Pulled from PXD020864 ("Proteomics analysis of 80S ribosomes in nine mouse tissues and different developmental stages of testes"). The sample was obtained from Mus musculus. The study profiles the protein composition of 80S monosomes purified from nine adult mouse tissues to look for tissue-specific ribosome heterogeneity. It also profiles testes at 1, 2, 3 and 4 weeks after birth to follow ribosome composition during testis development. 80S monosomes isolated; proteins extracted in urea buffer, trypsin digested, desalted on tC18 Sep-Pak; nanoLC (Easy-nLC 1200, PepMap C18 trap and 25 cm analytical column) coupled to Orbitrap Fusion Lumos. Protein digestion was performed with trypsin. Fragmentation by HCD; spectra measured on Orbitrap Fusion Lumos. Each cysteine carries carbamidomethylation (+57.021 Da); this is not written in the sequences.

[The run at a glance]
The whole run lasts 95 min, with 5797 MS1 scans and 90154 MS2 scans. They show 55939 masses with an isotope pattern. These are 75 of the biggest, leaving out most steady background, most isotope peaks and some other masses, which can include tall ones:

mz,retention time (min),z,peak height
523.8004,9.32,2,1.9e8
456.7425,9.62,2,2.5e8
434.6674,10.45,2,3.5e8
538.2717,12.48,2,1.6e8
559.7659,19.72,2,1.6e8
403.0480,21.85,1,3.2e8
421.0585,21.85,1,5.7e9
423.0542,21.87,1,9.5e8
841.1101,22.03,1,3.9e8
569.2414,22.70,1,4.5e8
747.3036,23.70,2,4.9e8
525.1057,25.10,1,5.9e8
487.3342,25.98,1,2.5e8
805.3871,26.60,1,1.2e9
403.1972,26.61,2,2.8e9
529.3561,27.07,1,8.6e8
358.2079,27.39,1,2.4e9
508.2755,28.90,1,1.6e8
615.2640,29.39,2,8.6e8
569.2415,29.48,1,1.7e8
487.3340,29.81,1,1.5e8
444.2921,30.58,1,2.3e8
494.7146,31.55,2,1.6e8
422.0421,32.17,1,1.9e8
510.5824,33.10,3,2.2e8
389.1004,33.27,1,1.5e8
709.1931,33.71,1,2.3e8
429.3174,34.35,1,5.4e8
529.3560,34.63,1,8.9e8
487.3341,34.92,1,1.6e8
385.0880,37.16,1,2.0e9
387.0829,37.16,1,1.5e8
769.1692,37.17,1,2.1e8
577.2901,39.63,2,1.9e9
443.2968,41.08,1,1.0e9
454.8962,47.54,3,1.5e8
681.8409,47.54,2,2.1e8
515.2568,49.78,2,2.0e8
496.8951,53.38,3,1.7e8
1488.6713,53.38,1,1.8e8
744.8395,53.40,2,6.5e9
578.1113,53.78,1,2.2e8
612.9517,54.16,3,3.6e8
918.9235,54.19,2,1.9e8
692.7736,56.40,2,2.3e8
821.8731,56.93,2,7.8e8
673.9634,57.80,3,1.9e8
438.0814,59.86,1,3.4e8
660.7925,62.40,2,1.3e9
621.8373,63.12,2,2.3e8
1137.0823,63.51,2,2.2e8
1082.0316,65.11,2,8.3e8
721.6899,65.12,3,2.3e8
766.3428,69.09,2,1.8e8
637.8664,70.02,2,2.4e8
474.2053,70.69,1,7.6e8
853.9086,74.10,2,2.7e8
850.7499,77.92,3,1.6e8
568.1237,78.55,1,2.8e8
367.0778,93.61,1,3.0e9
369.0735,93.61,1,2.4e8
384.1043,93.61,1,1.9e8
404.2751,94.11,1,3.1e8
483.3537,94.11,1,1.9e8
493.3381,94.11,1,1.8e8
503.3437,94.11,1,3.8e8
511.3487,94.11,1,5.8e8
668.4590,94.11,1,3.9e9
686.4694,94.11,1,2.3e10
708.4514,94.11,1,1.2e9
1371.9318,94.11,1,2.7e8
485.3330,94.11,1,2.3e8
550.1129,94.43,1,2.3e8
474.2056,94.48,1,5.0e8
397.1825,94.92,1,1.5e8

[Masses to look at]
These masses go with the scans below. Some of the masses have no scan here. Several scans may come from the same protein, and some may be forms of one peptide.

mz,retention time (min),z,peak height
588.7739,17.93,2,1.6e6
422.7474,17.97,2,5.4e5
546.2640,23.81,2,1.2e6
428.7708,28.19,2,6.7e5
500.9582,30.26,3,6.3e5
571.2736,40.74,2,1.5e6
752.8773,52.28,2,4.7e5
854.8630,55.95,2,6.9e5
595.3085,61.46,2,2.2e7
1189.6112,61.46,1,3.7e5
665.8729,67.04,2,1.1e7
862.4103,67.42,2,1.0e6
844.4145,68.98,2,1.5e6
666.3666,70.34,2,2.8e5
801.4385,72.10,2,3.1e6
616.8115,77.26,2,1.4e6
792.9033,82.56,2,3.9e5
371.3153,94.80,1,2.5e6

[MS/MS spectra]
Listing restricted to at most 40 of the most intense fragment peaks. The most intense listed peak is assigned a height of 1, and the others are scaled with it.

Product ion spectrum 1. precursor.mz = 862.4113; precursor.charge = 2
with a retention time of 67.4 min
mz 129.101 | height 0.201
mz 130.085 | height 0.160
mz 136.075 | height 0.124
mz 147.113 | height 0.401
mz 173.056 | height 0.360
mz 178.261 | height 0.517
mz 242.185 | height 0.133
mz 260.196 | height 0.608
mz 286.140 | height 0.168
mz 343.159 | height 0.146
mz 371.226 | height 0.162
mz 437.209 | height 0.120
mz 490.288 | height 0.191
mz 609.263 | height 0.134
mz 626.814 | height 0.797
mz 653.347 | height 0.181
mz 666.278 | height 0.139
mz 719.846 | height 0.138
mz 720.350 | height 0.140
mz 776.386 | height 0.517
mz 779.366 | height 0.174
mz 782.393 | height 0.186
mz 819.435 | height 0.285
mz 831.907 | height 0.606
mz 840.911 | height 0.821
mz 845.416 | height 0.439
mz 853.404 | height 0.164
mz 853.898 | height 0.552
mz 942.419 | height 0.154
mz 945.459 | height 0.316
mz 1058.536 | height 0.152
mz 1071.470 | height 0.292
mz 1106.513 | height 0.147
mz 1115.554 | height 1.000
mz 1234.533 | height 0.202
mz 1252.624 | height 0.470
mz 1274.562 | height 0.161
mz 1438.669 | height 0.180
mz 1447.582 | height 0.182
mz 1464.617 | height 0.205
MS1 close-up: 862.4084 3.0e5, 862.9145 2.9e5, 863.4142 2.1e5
Matched peaks: 147.113 (y(1) +K); 260.196 (y(2) +L); 490.288 (y(4) +TE); 653.347 (y(5) +Y); 782.393 (y(6) +E); 945.459 (y(7) +Y); 1058.536 (y(8) +L); 1115.554 (y(9) +G); 1252.624 (y(10) +H); 626.814 (y(10)++); 1438.669 (y(12) +GE); 719.846 (y(12)++); 776.386 (y(13)++ +L); 173.056 (b(1) +[Carbamyl]-E); 286.140 (b(2) +L); 343.159 (b(3) +G); 609.263 (b(5) +EH); 666.278 (b(6) +G); 779.366 (b(7) +L); 942.419 (b(8) +Y); 1071.470 (b(9) +E); 1234.533 (b(10) +Y); 1464.617 (b(12) +TE); 129.101 (y(1)-H2O); 130.085 (y(1)-NH3); 242.185 (y(2)-H2O); 371.226 (y(3)-H2O); 853.404 (prec-H2O++); 853.898 (prec-NH3++); 437.209 (internal LGEH); 136.075 (imm(Y)); 720.350 (y(12)++ 13C)
Rank 1: [Carbamyl]-ELGEHGLYEYTELK
Conf.: 90%
Alternative assignments: none

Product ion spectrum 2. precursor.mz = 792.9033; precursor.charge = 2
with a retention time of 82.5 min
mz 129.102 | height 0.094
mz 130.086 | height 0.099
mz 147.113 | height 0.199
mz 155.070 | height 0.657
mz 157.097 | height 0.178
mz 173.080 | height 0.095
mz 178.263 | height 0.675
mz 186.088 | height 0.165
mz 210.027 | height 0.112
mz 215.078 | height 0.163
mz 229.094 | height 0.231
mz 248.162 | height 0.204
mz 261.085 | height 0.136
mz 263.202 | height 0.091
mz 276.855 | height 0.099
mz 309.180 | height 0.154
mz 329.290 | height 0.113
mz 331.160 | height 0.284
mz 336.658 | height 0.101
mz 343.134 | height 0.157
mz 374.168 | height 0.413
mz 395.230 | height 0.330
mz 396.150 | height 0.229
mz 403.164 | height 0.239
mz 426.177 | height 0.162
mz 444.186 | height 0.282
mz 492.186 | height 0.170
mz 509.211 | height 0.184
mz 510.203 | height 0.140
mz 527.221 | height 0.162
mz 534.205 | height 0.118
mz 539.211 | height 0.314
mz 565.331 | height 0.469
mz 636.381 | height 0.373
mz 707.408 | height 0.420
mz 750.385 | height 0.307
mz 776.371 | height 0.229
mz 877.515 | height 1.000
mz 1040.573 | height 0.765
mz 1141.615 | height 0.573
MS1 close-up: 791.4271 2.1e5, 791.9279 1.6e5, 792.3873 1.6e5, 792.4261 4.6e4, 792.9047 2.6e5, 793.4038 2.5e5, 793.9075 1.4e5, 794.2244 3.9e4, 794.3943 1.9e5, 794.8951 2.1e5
Matched peaks: 147.113 (y(1) +K); 248.162 (y(2) +T); 395.230 (y(3) +F); 565.331 (y(5) +GL); 636.381 (y(6) +A); 707.408 (y(7) +A); 877.515 (y(9) +GL); 1040.573 (y(10) +Y); 1141.615 (y(11) +T); 229.094 (b(2) +[Carbamyl]-AN); 343.134 (b(3) +N); 444.186 (b(4) +T); 129.102 (y(1)-H2O); 130.086 (y(1)-NH3); 426.177 (b(4)-H2O); 527.221 (b(5)-H2O)
Rank 1: [Carbamyl]-ANNTTYGLAAGLFTK
Conf.: 85%
Alternative assignments: other (15%)

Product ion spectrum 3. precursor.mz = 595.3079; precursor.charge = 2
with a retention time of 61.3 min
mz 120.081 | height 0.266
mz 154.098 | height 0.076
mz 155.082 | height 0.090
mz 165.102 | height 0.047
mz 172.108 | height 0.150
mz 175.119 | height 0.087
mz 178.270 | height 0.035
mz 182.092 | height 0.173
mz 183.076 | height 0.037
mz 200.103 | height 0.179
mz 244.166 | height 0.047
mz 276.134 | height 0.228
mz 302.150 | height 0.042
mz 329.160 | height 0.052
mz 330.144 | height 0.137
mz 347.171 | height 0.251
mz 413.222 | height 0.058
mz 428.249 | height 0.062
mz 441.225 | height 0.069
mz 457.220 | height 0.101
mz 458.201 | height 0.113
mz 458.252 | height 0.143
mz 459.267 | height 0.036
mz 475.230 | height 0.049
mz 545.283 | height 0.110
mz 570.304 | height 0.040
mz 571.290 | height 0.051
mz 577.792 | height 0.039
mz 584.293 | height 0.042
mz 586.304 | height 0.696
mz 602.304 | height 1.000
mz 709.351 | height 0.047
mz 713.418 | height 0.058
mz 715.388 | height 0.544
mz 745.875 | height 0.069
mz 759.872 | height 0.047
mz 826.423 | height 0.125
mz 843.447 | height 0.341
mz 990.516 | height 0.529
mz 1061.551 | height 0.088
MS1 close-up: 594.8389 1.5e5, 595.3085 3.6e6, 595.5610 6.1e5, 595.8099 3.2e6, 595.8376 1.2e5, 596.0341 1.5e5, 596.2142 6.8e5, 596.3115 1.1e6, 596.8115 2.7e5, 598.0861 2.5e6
Matched peaks: 175.119 (y(1) +R); 458.252 (y(3) +PW); 545.283 (y(4) +S); 602.304 (y(5) +G); 715.388 (y(6) +I); 843.447 (y(7) +Q); 990.516 (y(8) +F); 1061.551 (y(9) +A); 200.103 (b(2) +QA); 347.171 (b(3) +F); 475.230 (b(4) +Q); 441.225 (y(3)-NH3); 584.293 (y(5)-H2O); 826.423 (y(7)-NH3); 413.222 (y(7)-H2O++); 182.092 (b(2)-H2O); 183.076 (b(2)-NH3); 329.160 (b(3)-H2O); 330.144 (b(3)-NH3); 457.220 (b(4)-H2O); 458.201 (b(4)-NH3); 570.304 (b(5)-H2O); 571.290 (b(5)-NH3); 172.108 (a(2)); 586.304 (prec-H2O++); 276.134 (internal FQ); 120.081 (imm(F))
Rank 1: QAFQIGSPWR
Conf.: 99%
Alternative assignments: none

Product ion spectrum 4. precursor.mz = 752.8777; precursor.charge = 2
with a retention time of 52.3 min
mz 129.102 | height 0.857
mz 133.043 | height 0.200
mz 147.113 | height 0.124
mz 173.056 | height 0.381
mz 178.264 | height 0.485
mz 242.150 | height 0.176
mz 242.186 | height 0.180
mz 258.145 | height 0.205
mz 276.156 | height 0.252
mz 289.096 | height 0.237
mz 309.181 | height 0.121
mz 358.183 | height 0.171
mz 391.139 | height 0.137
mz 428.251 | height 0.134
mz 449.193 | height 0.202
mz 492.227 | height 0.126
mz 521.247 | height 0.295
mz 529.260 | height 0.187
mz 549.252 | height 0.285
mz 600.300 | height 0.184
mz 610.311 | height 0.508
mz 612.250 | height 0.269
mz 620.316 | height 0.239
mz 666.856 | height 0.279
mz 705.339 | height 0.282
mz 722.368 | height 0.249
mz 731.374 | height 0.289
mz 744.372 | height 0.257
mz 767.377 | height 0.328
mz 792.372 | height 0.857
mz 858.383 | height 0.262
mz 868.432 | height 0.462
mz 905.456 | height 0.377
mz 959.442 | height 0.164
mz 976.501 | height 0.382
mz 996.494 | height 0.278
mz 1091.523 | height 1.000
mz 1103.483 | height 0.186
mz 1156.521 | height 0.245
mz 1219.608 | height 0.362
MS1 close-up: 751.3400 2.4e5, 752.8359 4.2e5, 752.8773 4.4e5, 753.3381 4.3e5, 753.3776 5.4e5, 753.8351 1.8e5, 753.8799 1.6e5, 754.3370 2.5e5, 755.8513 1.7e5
Matched peaks: 147.113 (y(1) +K); 276.156 (y(2) +E); 492.227 (y(4) +TD); 549.252 (y(5) +G); 705.339 (y(7) +GV); 792.372 (y(8) +S); 905.456 (y(9) +I); 976.501 (y(10) +A); 1091.523 (y(11) +D); 1219.608 (y(12) +K); 610.311 (y(12)++); 666.856 (y(13)++ +I); 173.056 (b(1) +[Carbamyl]-E); 529.260 (b(4) +IKD); 600.300 (b(5) +A); 129.102 (y(1)-H2O); 996.494 (b(10)-NH3); 258.145 (a(2)); 744.372 (prec-NH3++); 242.186 (internal IK); 428.251 (internal IKDA)
Rank 1: [Carbamyl]-EIKDAISGVGTDEK
Conf.: 90%
Alternative assignments: none

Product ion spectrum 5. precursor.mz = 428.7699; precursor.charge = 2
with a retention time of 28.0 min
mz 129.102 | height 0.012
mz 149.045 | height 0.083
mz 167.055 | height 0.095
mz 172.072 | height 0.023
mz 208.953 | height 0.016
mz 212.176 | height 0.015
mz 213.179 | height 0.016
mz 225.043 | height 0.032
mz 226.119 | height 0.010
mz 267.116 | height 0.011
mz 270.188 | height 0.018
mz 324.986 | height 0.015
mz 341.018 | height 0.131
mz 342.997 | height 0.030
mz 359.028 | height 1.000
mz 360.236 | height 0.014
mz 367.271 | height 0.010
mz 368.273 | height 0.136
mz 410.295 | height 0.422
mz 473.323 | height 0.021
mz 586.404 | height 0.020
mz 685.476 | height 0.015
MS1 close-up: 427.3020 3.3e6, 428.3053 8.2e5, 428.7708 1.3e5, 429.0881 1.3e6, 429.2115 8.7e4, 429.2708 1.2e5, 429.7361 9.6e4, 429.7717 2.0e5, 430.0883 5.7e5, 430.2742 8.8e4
Matched peaks: 473.323 (y(4)); 586.404 (y(5) +L); 685.476 (y(6) +V); 172.072 (b(2) +GN)
Rank 1: GNVLKGLR
Conf.: 90%
Alternative assignments: none

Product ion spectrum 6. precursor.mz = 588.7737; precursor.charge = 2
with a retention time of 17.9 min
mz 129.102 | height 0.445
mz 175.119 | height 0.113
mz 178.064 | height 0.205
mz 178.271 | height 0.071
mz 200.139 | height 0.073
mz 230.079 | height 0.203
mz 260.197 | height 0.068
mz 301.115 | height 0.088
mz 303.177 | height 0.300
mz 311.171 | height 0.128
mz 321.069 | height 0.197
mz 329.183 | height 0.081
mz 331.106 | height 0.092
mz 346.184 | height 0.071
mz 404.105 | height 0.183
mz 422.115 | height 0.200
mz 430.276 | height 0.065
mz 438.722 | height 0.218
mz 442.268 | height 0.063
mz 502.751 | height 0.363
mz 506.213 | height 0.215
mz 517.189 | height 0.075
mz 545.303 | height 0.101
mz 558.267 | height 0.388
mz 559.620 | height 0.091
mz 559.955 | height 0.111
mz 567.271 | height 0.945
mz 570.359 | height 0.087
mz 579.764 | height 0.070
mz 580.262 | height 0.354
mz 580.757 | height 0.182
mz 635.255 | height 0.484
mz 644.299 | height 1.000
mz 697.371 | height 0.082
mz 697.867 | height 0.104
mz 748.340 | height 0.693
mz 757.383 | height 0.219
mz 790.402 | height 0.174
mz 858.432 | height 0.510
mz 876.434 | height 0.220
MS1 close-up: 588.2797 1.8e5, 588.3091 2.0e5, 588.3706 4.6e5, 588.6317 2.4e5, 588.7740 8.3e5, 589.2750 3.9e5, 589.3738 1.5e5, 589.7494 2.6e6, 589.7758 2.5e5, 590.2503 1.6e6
Matched peaks: 175.119 (y(1) +R); 346.184 (y(4) +GGG); 506.213 (y(5) +C); 635.255 (y(6) +E); 748.340 (y(7) +L); 876.434 (y(8) +K); 438.722 (y(8)++); 502.751 (y(10)++ +GA); 230.079 (b(2) +[Carbamyl]-EG); 301.115 (b(3) +A); 858.432 (y(8)-H2O); 579.764 (prec-H2O++); 580.262 (prec-NH3++); 442.268 (internal AKLE)
Rank 1: [Carbamyl]-EGAKLECGGGR
Conf.: 85%
Alternative assignments: other (15%)

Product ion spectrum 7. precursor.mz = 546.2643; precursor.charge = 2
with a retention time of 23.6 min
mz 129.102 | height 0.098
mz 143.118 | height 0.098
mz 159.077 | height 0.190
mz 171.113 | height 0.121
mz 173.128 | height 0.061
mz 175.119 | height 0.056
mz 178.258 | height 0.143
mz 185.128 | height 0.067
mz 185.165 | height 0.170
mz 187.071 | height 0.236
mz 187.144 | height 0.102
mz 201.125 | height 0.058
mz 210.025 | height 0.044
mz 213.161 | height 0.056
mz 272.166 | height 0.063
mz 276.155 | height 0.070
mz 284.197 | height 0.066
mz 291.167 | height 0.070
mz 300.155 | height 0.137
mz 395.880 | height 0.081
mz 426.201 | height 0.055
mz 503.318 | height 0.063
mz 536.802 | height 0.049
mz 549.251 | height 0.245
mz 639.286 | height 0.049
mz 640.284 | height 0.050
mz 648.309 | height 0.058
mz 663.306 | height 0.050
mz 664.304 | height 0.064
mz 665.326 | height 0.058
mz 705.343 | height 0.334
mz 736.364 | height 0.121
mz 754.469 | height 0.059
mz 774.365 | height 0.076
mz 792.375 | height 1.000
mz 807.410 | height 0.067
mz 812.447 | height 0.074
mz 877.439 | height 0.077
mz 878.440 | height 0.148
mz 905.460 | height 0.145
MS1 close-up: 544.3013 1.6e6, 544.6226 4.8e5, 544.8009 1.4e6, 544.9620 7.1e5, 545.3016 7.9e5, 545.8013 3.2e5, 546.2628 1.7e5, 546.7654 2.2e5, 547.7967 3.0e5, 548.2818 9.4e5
Against scan 4, the neutral mass is about 413.23 Da lighter. The peaks in common include scan 4's y(2), y(5), y(7), y(8) and y(9). Shifted by that mass: scan 4's b(5) to 187.071 (b(2) here).
Matched peaks: 276.155 (y(2) +EK); 549.251 (y(5) +GTD); 705.343 (y(7) +GV); 792.375 (y(8) +S); 905.460 (y(9) +I); 187.071 (b(2) +DA); 300.155 (b(3) +I); 129.102 (y(1)-H2O); 774.365 (y(8)-H2O); 426.201 (b(5)-H2O); 159.077 (a(2)); 173.128 (internal IS-CO); 185.128 (internal AI); 201.125 (internal IS)
Rank 1: DAISGVGTDEK
Conf.: 99%
Alternative assignments: none

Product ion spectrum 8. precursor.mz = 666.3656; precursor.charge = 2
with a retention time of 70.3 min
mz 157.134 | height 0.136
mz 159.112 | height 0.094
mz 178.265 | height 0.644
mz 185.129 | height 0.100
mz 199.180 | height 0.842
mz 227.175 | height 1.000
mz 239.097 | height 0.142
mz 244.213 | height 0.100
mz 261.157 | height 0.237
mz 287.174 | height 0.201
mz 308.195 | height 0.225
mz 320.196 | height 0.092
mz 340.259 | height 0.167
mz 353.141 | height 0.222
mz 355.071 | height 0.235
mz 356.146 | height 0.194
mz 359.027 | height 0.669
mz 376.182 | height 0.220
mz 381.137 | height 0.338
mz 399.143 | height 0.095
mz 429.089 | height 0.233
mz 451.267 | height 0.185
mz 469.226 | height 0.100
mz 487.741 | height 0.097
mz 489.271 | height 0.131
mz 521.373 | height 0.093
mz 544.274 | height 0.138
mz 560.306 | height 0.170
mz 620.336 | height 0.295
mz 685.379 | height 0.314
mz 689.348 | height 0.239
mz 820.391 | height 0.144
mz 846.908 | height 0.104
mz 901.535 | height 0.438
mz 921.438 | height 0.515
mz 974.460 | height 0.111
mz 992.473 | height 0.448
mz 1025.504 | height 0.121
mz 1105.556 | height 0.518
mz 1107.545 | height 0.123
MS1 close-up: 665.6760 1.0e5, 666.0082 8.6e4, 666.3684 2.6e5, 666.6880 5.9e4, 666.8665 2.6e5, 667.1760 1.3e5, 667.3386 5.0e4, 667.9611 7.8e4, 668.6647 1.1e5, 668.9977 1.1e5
Matched peaks: 261.157 (y(3) +GGK); 376.182 (y(4) +N[Deamidated]); 489.271 (y(5) +L); 560.306 (y(6) +A); 689.348 (y(7) +E); 820.391 (y(8) +M); 921.438 (y(9) +T); 992.473 (y(10) +A); 1105.556 (y(11) +L); 227.175 (b(2) +LL); 340.259 (b(3) +L); 974.460 (y(10)-H2O); 487.741 (y(10)-H2O++); 544.274 (y(11)-H2O++); 199.180 (a(2)); 157.134 (internal LA-CO); 185.129 (internal LA)
Rank 1: LLLATMEALN[Deamidated]GGK
Conf.: 99%
Alternative assignments: none

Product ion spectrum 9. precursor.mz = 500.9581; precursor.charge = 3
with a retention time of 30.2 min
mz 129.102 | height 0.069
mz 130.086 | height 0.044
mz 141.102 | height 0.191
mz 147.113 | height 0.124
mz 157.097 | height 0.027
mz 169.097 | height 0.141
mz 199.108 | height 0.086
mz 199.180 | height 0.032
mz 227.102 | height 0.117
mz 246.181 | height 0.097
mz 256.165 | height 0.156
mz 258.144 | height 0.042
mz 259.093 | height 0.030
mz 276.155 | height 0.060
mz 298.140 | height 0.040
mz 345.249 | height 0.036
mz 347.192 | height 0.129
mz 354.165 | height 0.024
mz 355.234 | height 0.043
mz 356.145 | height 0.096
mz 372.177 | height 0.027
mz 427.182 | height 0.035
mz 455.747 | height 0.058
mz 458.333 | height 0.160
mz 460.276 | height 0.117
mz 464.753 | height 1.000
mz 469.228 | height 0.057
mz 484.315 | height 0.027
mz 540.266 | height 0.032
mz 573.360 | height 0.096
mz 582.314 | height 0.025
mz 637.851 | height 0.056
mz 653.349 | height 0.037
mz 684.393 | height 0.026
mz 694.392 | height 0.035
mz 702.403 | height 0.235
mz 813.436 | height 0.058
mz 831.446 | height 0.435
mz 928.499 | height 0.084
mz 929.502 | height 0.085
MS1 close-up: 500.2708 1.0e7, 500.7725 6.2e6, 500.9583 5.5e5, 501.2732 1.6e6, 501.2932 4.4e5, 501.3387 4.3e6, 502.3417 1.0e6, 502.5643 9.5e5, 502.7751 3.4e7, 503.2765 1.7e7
Matched peaks: 147.113 (y(1) +K); 637.851 (y(12)++); 694.392 (y(13)++ +L); 129.102 (y(1)-H2O); 130.086 (y(1)-NH3); 258.144 (y(3)-NH3); 199.180 (a(2))
Rank 1: ILDLIESGKKEGAK
Conf.: 60%
Alternative assignments: other (40%)
Likely interfering peptide: APEEILAEK (2+), giving 169.097 (b(2)); 276.155 (y(2)); 298.140 (b(3)); 347.192 (y(3)); 427.182 (b(4)); 460.276 (y(4)); 540.266 (b(5)); 573.360 (y(5)); 653.349 (b(6)); 702.403 (y(6)); 831.446 (y(7)); 928.499 (y(8))

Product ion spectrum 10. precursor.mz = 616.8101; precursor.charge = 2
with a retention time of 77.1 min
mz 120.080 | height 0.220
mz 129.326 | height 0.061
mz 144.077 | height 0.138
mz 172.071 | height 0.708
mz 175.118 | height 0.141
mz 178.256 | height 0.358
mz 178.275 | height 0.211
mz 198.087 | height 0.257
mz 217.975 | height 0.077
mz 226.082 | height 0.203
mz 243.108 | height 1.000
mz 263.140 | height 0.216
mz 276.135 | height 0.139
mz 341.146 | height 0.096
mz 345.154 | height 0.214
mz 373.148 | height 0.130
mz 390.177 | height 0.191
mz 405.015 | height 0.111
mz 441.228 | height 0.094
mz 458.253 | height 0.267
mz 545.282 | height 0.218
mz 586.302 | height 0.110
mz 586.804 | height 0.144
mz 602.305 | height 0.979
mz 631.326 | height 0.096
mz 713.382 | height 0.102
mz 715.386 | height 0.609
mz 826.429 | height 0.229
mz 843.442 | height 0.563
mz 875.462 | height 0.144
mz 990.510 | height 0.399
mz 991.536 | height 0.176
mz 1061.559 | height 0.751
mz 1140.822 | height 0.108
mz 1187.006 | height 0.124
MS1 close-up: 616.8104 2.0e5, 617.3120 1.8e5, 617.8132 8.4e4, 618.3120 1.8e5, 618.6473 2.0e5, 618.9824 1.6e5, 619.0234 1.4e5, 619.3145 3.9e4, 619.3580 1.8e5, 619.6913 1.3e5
Relative to scan 3, this peptide measures about 43.00 Da heavier. Recurring here: that scan's y(1), y(3), y(4), y(5), y(6), y(7), y(8) and y(9). Moved by the same mass: that scan's b(2) to 243.108, b(3) to 390.177.
Matched peaks: 175.118 (y(1) +R); 458.253 (y(3) +PW); 545.282 (y(4) +S); 602.305 (y(5) +G); 715.386 (y(6) +I); 843.442 (y(7) +Q); 990.510 (y(8) +F); 1061.559 (y(9) +A); 172.071 (b(1) +[Carbamyl]-Q); 243.108 (b(2) +A); 390.177 (b(3) +F); 631.326 (b(5) +QI); 441.228 (y(3)-NH3); 826.429 (y(7)-NH3); 226.082 (b(2)-NH3); 373.148 (b(3)-NH3); 144.077 (a(1)); 276.135 (internal FQ); 120.080 (imm(F))
Rank 1: [Carbamyl]-QAFQIGSPWR
Conf.: 85%
Alternative assignments: other (15%)

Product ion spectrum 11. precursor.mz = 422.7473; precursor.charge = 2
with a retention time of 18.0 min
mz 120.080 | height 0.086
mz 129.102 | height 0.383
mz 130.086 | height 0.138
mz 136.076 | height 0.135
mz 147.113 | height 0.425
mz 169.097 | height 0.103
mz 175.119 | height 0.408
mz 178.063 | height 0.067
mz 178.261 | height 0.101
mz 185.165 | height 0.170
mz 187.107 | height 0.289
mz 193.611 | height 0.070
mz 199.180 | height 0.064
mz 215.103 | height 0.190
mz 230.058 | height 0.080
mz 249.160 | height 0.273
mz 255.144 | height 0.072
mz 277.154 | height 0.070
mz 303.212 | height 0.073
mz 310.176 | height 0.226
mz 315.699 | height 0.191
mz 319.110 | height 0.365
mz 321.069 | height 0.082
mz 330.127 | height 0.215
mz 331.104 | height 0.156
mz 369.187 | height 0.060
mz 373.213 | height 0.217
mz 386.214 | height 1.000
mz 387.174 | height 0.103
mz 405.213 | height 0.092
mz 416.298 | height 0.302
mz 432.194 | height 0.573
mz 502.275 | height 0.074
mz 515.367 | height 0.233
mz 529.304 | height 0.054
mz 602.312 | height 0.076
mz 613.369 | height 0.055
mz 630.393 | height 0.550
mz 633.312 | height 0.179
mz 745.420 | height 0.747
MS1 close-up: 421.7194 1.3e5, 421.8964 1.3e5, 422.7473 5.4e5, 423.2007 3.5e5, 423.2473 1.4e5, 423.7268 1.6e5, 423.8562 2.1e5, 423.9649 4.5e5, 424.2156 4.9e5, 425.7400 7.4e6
Matched peaks: 175.119 (y(1) +R); 303.212 (y(2) +K); 416.298 (y(3) +I); 515.367 (y(4) +V); 630.393 (y(5) +D); 315.699 (y(5)++); 745.420 (y(6) +D); 373.213 (y(6)++); 215.103 (b(2) +VD); 330.127 (b(3) +D); 613.369 (y(5)-NH3); 187.107 (a(2))
Rank 1: VDDVIKR
Conf.: 99%
Alternative assignments: none

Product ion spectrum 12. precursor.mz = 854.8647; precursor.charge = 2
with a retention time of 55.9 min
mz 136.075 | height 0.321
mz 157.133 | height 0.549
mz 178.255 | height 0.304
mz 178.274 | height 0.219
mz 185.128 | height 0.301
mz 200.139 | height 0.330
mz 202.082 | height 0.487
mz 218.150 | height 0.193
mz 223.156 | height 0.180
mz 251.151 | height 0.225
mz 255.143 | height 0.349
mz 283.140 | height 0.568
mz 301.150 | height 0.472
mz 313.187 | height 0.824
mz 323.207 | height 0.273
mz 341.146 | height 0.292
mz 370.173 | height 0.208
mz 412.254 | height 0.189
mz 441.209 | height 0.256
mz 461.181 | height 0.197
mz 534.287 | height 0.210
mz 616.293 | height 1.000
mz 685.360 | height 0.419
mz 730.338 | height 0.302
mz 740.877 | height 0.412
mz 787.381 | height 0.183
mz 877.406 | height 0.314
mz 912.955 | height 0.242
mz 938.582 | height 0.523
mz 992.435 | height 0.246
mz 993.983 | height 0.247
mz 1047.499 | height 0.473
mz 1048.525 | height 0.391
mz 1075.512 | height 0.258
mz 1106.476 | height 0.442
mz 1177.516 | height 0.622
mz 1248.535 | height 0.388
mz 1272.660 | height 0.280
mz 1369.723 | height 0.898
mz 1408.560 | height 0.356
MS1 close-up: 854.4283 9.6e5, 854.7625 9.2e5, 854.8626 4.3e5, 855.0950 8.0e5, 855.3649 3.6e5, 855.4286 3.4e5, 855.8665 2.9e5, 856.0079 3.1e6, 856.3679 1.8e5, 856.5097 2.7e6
Matched peaks: 218.150 (y(2) +AK); 616.293 (y(6)); 730.338 (y(7) +N); 877.406 (y(8) +F); 992.435 (y(9) +D); 1106.476 (y(10) +N); 1177.516 (y(11) +A); 1248.535 (y(12) +A); 202.082 (b(2) +[Carbamyl]-GT); 301.150 (b(3) +V); 461.181 (b(4) +C); 200.139 (y(2)-H2O); 283.140 (b(3)-H2O)
Rank 1: [Carbamyl]-GTVCAANDFNPDADAK
Conf.: 85%
Alternative assignments: other (15%)

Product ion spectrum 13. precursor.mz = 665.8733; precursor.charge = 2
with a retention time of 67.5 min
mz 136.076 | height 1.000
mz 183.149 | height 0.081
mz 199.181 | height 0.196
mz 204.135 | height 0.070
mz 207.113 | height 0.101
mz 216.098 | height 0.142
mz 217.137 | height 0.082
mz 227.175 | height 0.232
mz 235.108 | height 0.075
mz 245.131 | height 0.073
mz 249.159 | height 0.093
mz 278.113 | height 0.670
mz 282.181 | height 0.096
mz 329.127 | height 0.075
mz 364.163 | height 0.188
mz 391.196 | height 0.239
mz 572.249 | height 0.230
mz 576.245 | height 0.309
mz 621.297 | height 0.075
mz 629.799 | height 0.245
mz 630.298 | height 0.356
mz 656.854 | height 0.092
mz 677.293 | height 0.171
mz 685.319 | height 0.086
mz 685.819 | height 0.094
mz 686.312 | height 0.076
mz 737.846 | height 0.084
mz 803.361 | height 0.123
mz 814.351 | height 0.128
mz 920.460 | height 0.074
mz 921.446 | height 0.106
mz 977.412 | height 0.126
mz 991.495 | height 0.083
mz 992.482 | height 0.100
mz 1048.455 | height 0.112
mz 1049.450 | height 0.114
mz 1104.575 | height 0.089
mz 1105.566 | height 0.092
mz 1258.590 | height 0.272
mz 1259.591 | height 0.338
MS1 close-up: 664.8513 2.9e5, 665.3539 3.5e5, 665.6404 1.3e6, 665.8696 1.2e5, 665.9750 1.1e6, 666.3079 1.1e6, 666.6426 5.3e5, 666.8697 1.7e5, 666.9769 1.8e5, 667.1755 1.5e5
Relative to scan 8, this peptide measures about 0.98 Da lighter. Recurring here: that scan's b(2). Moved by the same mass: that scan's y(9) to 920.460, y(10) to 991.495, y(11) to 1104.575.
Matched peaks: 204.135 (y(2) +GK); 920.460 (y(9)); 991.495 (y(10) +A); 1104.575 (y(11) +L); 227.175 (b(2) +LL); 199.181 (a(2))
Rank 1: LLLATMEALNGGK
Conf.: 90%
Alternative assignments: none

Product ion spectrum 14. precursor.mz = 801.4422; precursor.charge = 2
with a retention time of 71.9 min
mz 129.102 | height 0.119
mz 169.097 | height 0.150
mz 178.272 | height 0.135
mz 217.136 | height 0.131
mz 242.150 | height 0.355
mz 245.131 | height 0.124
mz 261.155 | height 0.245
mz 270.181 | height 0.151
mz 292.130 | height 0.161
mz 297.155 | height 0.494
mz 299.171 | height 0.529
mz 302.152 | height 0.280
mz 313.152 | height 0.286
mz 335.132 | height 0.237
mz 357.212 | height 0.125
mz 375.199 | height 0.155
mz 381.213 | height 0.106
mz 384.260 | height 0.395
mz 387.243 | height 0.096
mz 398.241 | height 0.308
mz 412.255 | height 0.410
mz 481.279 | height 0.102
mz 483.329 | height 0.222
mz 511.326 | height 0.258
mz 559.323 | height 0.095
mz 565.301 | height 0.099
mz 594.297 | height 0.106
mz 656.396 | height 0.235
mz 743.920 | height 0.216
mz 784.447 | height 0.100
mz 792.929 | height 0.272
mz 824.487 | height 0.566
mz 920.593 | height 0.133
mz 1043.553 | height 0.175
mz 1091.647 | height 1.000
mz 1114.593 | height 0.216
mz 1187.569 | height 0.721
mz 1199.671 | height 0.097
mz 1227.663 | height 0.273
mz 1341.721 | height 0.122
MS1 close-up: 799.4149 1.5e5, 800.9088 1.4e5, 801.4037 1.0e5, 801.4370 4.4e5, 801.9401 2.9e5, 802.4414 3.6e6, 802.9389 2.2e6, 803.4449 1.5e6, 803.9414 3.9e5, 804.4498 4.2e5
Matched peaks: 261.155 (y(3) +GGK); 375.199 (y(4) +N); 559.323 (y(6) +AL); 743.920 (y(14)++); 1043.553 (b(9)); 1114.593 (b(10) +A); 1227.663 (b(11) +L); 1341.721 (b(12) +N); 129.102 (y(1)-H2O); 481.279 (b(4)-NH3); 792.929 (prec-NH3++)
Rank 1: DRLLLATMEALNGGK
Conf.: 90%
Alternative assignments: none

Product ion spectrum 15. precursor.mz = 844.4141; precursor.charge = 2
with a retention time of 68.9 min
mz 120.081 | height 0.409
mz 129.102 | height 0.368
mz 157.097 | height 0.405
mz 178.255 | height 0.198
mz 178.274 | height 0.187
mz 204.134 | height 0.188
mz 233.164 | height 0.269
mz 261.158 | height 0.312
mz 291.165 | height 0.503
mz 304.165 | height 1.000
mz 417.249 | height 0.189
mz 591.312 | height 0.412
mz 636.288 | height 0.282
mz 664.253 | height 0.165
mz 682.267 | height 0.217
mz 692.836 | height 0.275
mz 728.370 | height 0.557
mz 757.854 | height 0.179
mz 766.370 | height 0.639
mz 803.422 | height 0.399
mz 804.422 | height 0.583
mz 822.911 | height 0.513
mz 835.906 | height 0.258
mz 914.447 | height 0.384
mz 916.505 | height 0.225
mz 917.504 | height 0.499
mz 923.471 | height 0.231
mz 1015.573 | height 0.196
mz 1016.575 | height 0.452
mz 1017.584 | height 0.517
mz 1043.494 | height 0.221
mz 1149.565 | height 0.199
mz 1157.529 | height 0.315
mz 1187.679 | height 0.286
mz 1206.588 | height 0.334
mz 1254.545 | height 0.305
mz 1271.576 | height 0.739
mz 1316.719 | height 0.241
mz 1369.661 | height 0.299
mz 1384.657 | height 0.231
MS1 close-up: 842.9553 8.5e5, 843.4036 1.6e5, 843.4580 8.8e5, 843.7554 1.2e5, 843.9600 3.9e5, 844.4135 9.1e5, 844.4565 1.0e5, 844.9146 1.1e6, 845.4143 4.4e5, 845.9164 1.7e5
Matched peaks: 204.134 (y(2) +GK); 291.165 (y(3) +S); 591.312 (y(6) +NSV); 728.370 (y(7) +H); 914.447 (y(8) +W); 1043.494 (y(9) +E); 1157.529 (y(10) +N); 1271.576 (y(11) +N); 636.288 (y(11)++); 1384.657 (y(12) +I); 692.836 (y(12)++); 766.370 (y(13)++ +F); 157.097 (b(1) +[Carbamyl]-I); 304.165 (b(2) +F); 417.249 (b(3) +I); 1254.545 (y(11)-NH3); 757.854 (y(13)-NH3++); 129.102 (a(1)); 835.906 (prec-NH3++); 233.164 (internal FI-CO); 261.158 (internal FI); 120.081 (imm(F))
Rank 1: [Carbamyl]-IFINNEWHNSVSGK
Conf.: 85%
Alternative assignments: other (15%)

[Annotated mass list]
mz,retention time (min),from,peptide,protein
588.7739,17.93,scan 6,[Carbamyl]-EGAKLECGGGR,Aldh1a1 (or a close relative)
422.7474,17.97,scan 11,VDDVIKR,Aldh1a1
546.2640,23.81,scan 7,DAISGVGTDEK,Anxa6
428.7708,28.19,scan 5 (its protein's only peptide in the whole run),GNVLKGLR,Zfp105 (rests on one peptide)
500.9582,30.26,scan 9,ILDLIESGKKEGAK (uncertain),"Aldh1a1, if the peptide is right"
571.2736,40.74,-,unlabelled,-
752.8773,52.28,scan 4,[Carbamyl]-EIKDAISGVGTDEK,Anxa6
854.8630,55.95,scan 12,[Carbamyl]-GTVCAANDFNPDADAK,Anxa6
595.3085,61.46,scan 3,QAFQIGSPWR,Aldh1a1 (or a close relative)
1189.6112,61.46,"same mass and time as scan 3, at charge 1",QAFQIGSPWR,Aldh1a1 (or a close relative)
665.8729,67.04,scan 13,LLLATMEALNGGK,Aldh1a1
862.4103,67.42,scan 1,[Carbamyl]-ELGEHGLYEYTELK,Aldh1a1 (or a close relative)
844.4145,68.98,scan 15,[Carbamyl]-IFINNEWHNSVSGK,Aldh1a1
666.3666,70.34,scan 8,LLLATMEALN[Deamidated]GGK,Aldh1a1
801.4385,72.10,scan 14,DRLLLATMEALNGGK,Aldh1a1
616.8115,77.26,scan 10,[Carbamyl]-QAFQIGSPWR,Aldh1a1 (or a close relative)
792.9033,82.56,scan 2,[Carbamyl]-ANNTTYGLAAGLFTK,Aldh1a1
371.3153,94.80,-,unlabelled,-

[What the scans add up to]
- Scans 1, 2, 3, 6, 8, 10, 11, 13, 14 and 15: 8 peptides of Aldehyde dehydrogenase 1A1 (Aldh1a1, P24549). These scans cover residues 23-36, 69-78, 99-113, 364-374, 414-435 and 477-490 of its 501 residues. 3 of the peptides could also come from a close relative. Scan 9 may belong here too.
- Scans 4, 7 and 12: 3 peptides of Annexin A6 (Anxa6, P14824). These scans cover residues 100-113 and 355-370 of its 673 residues.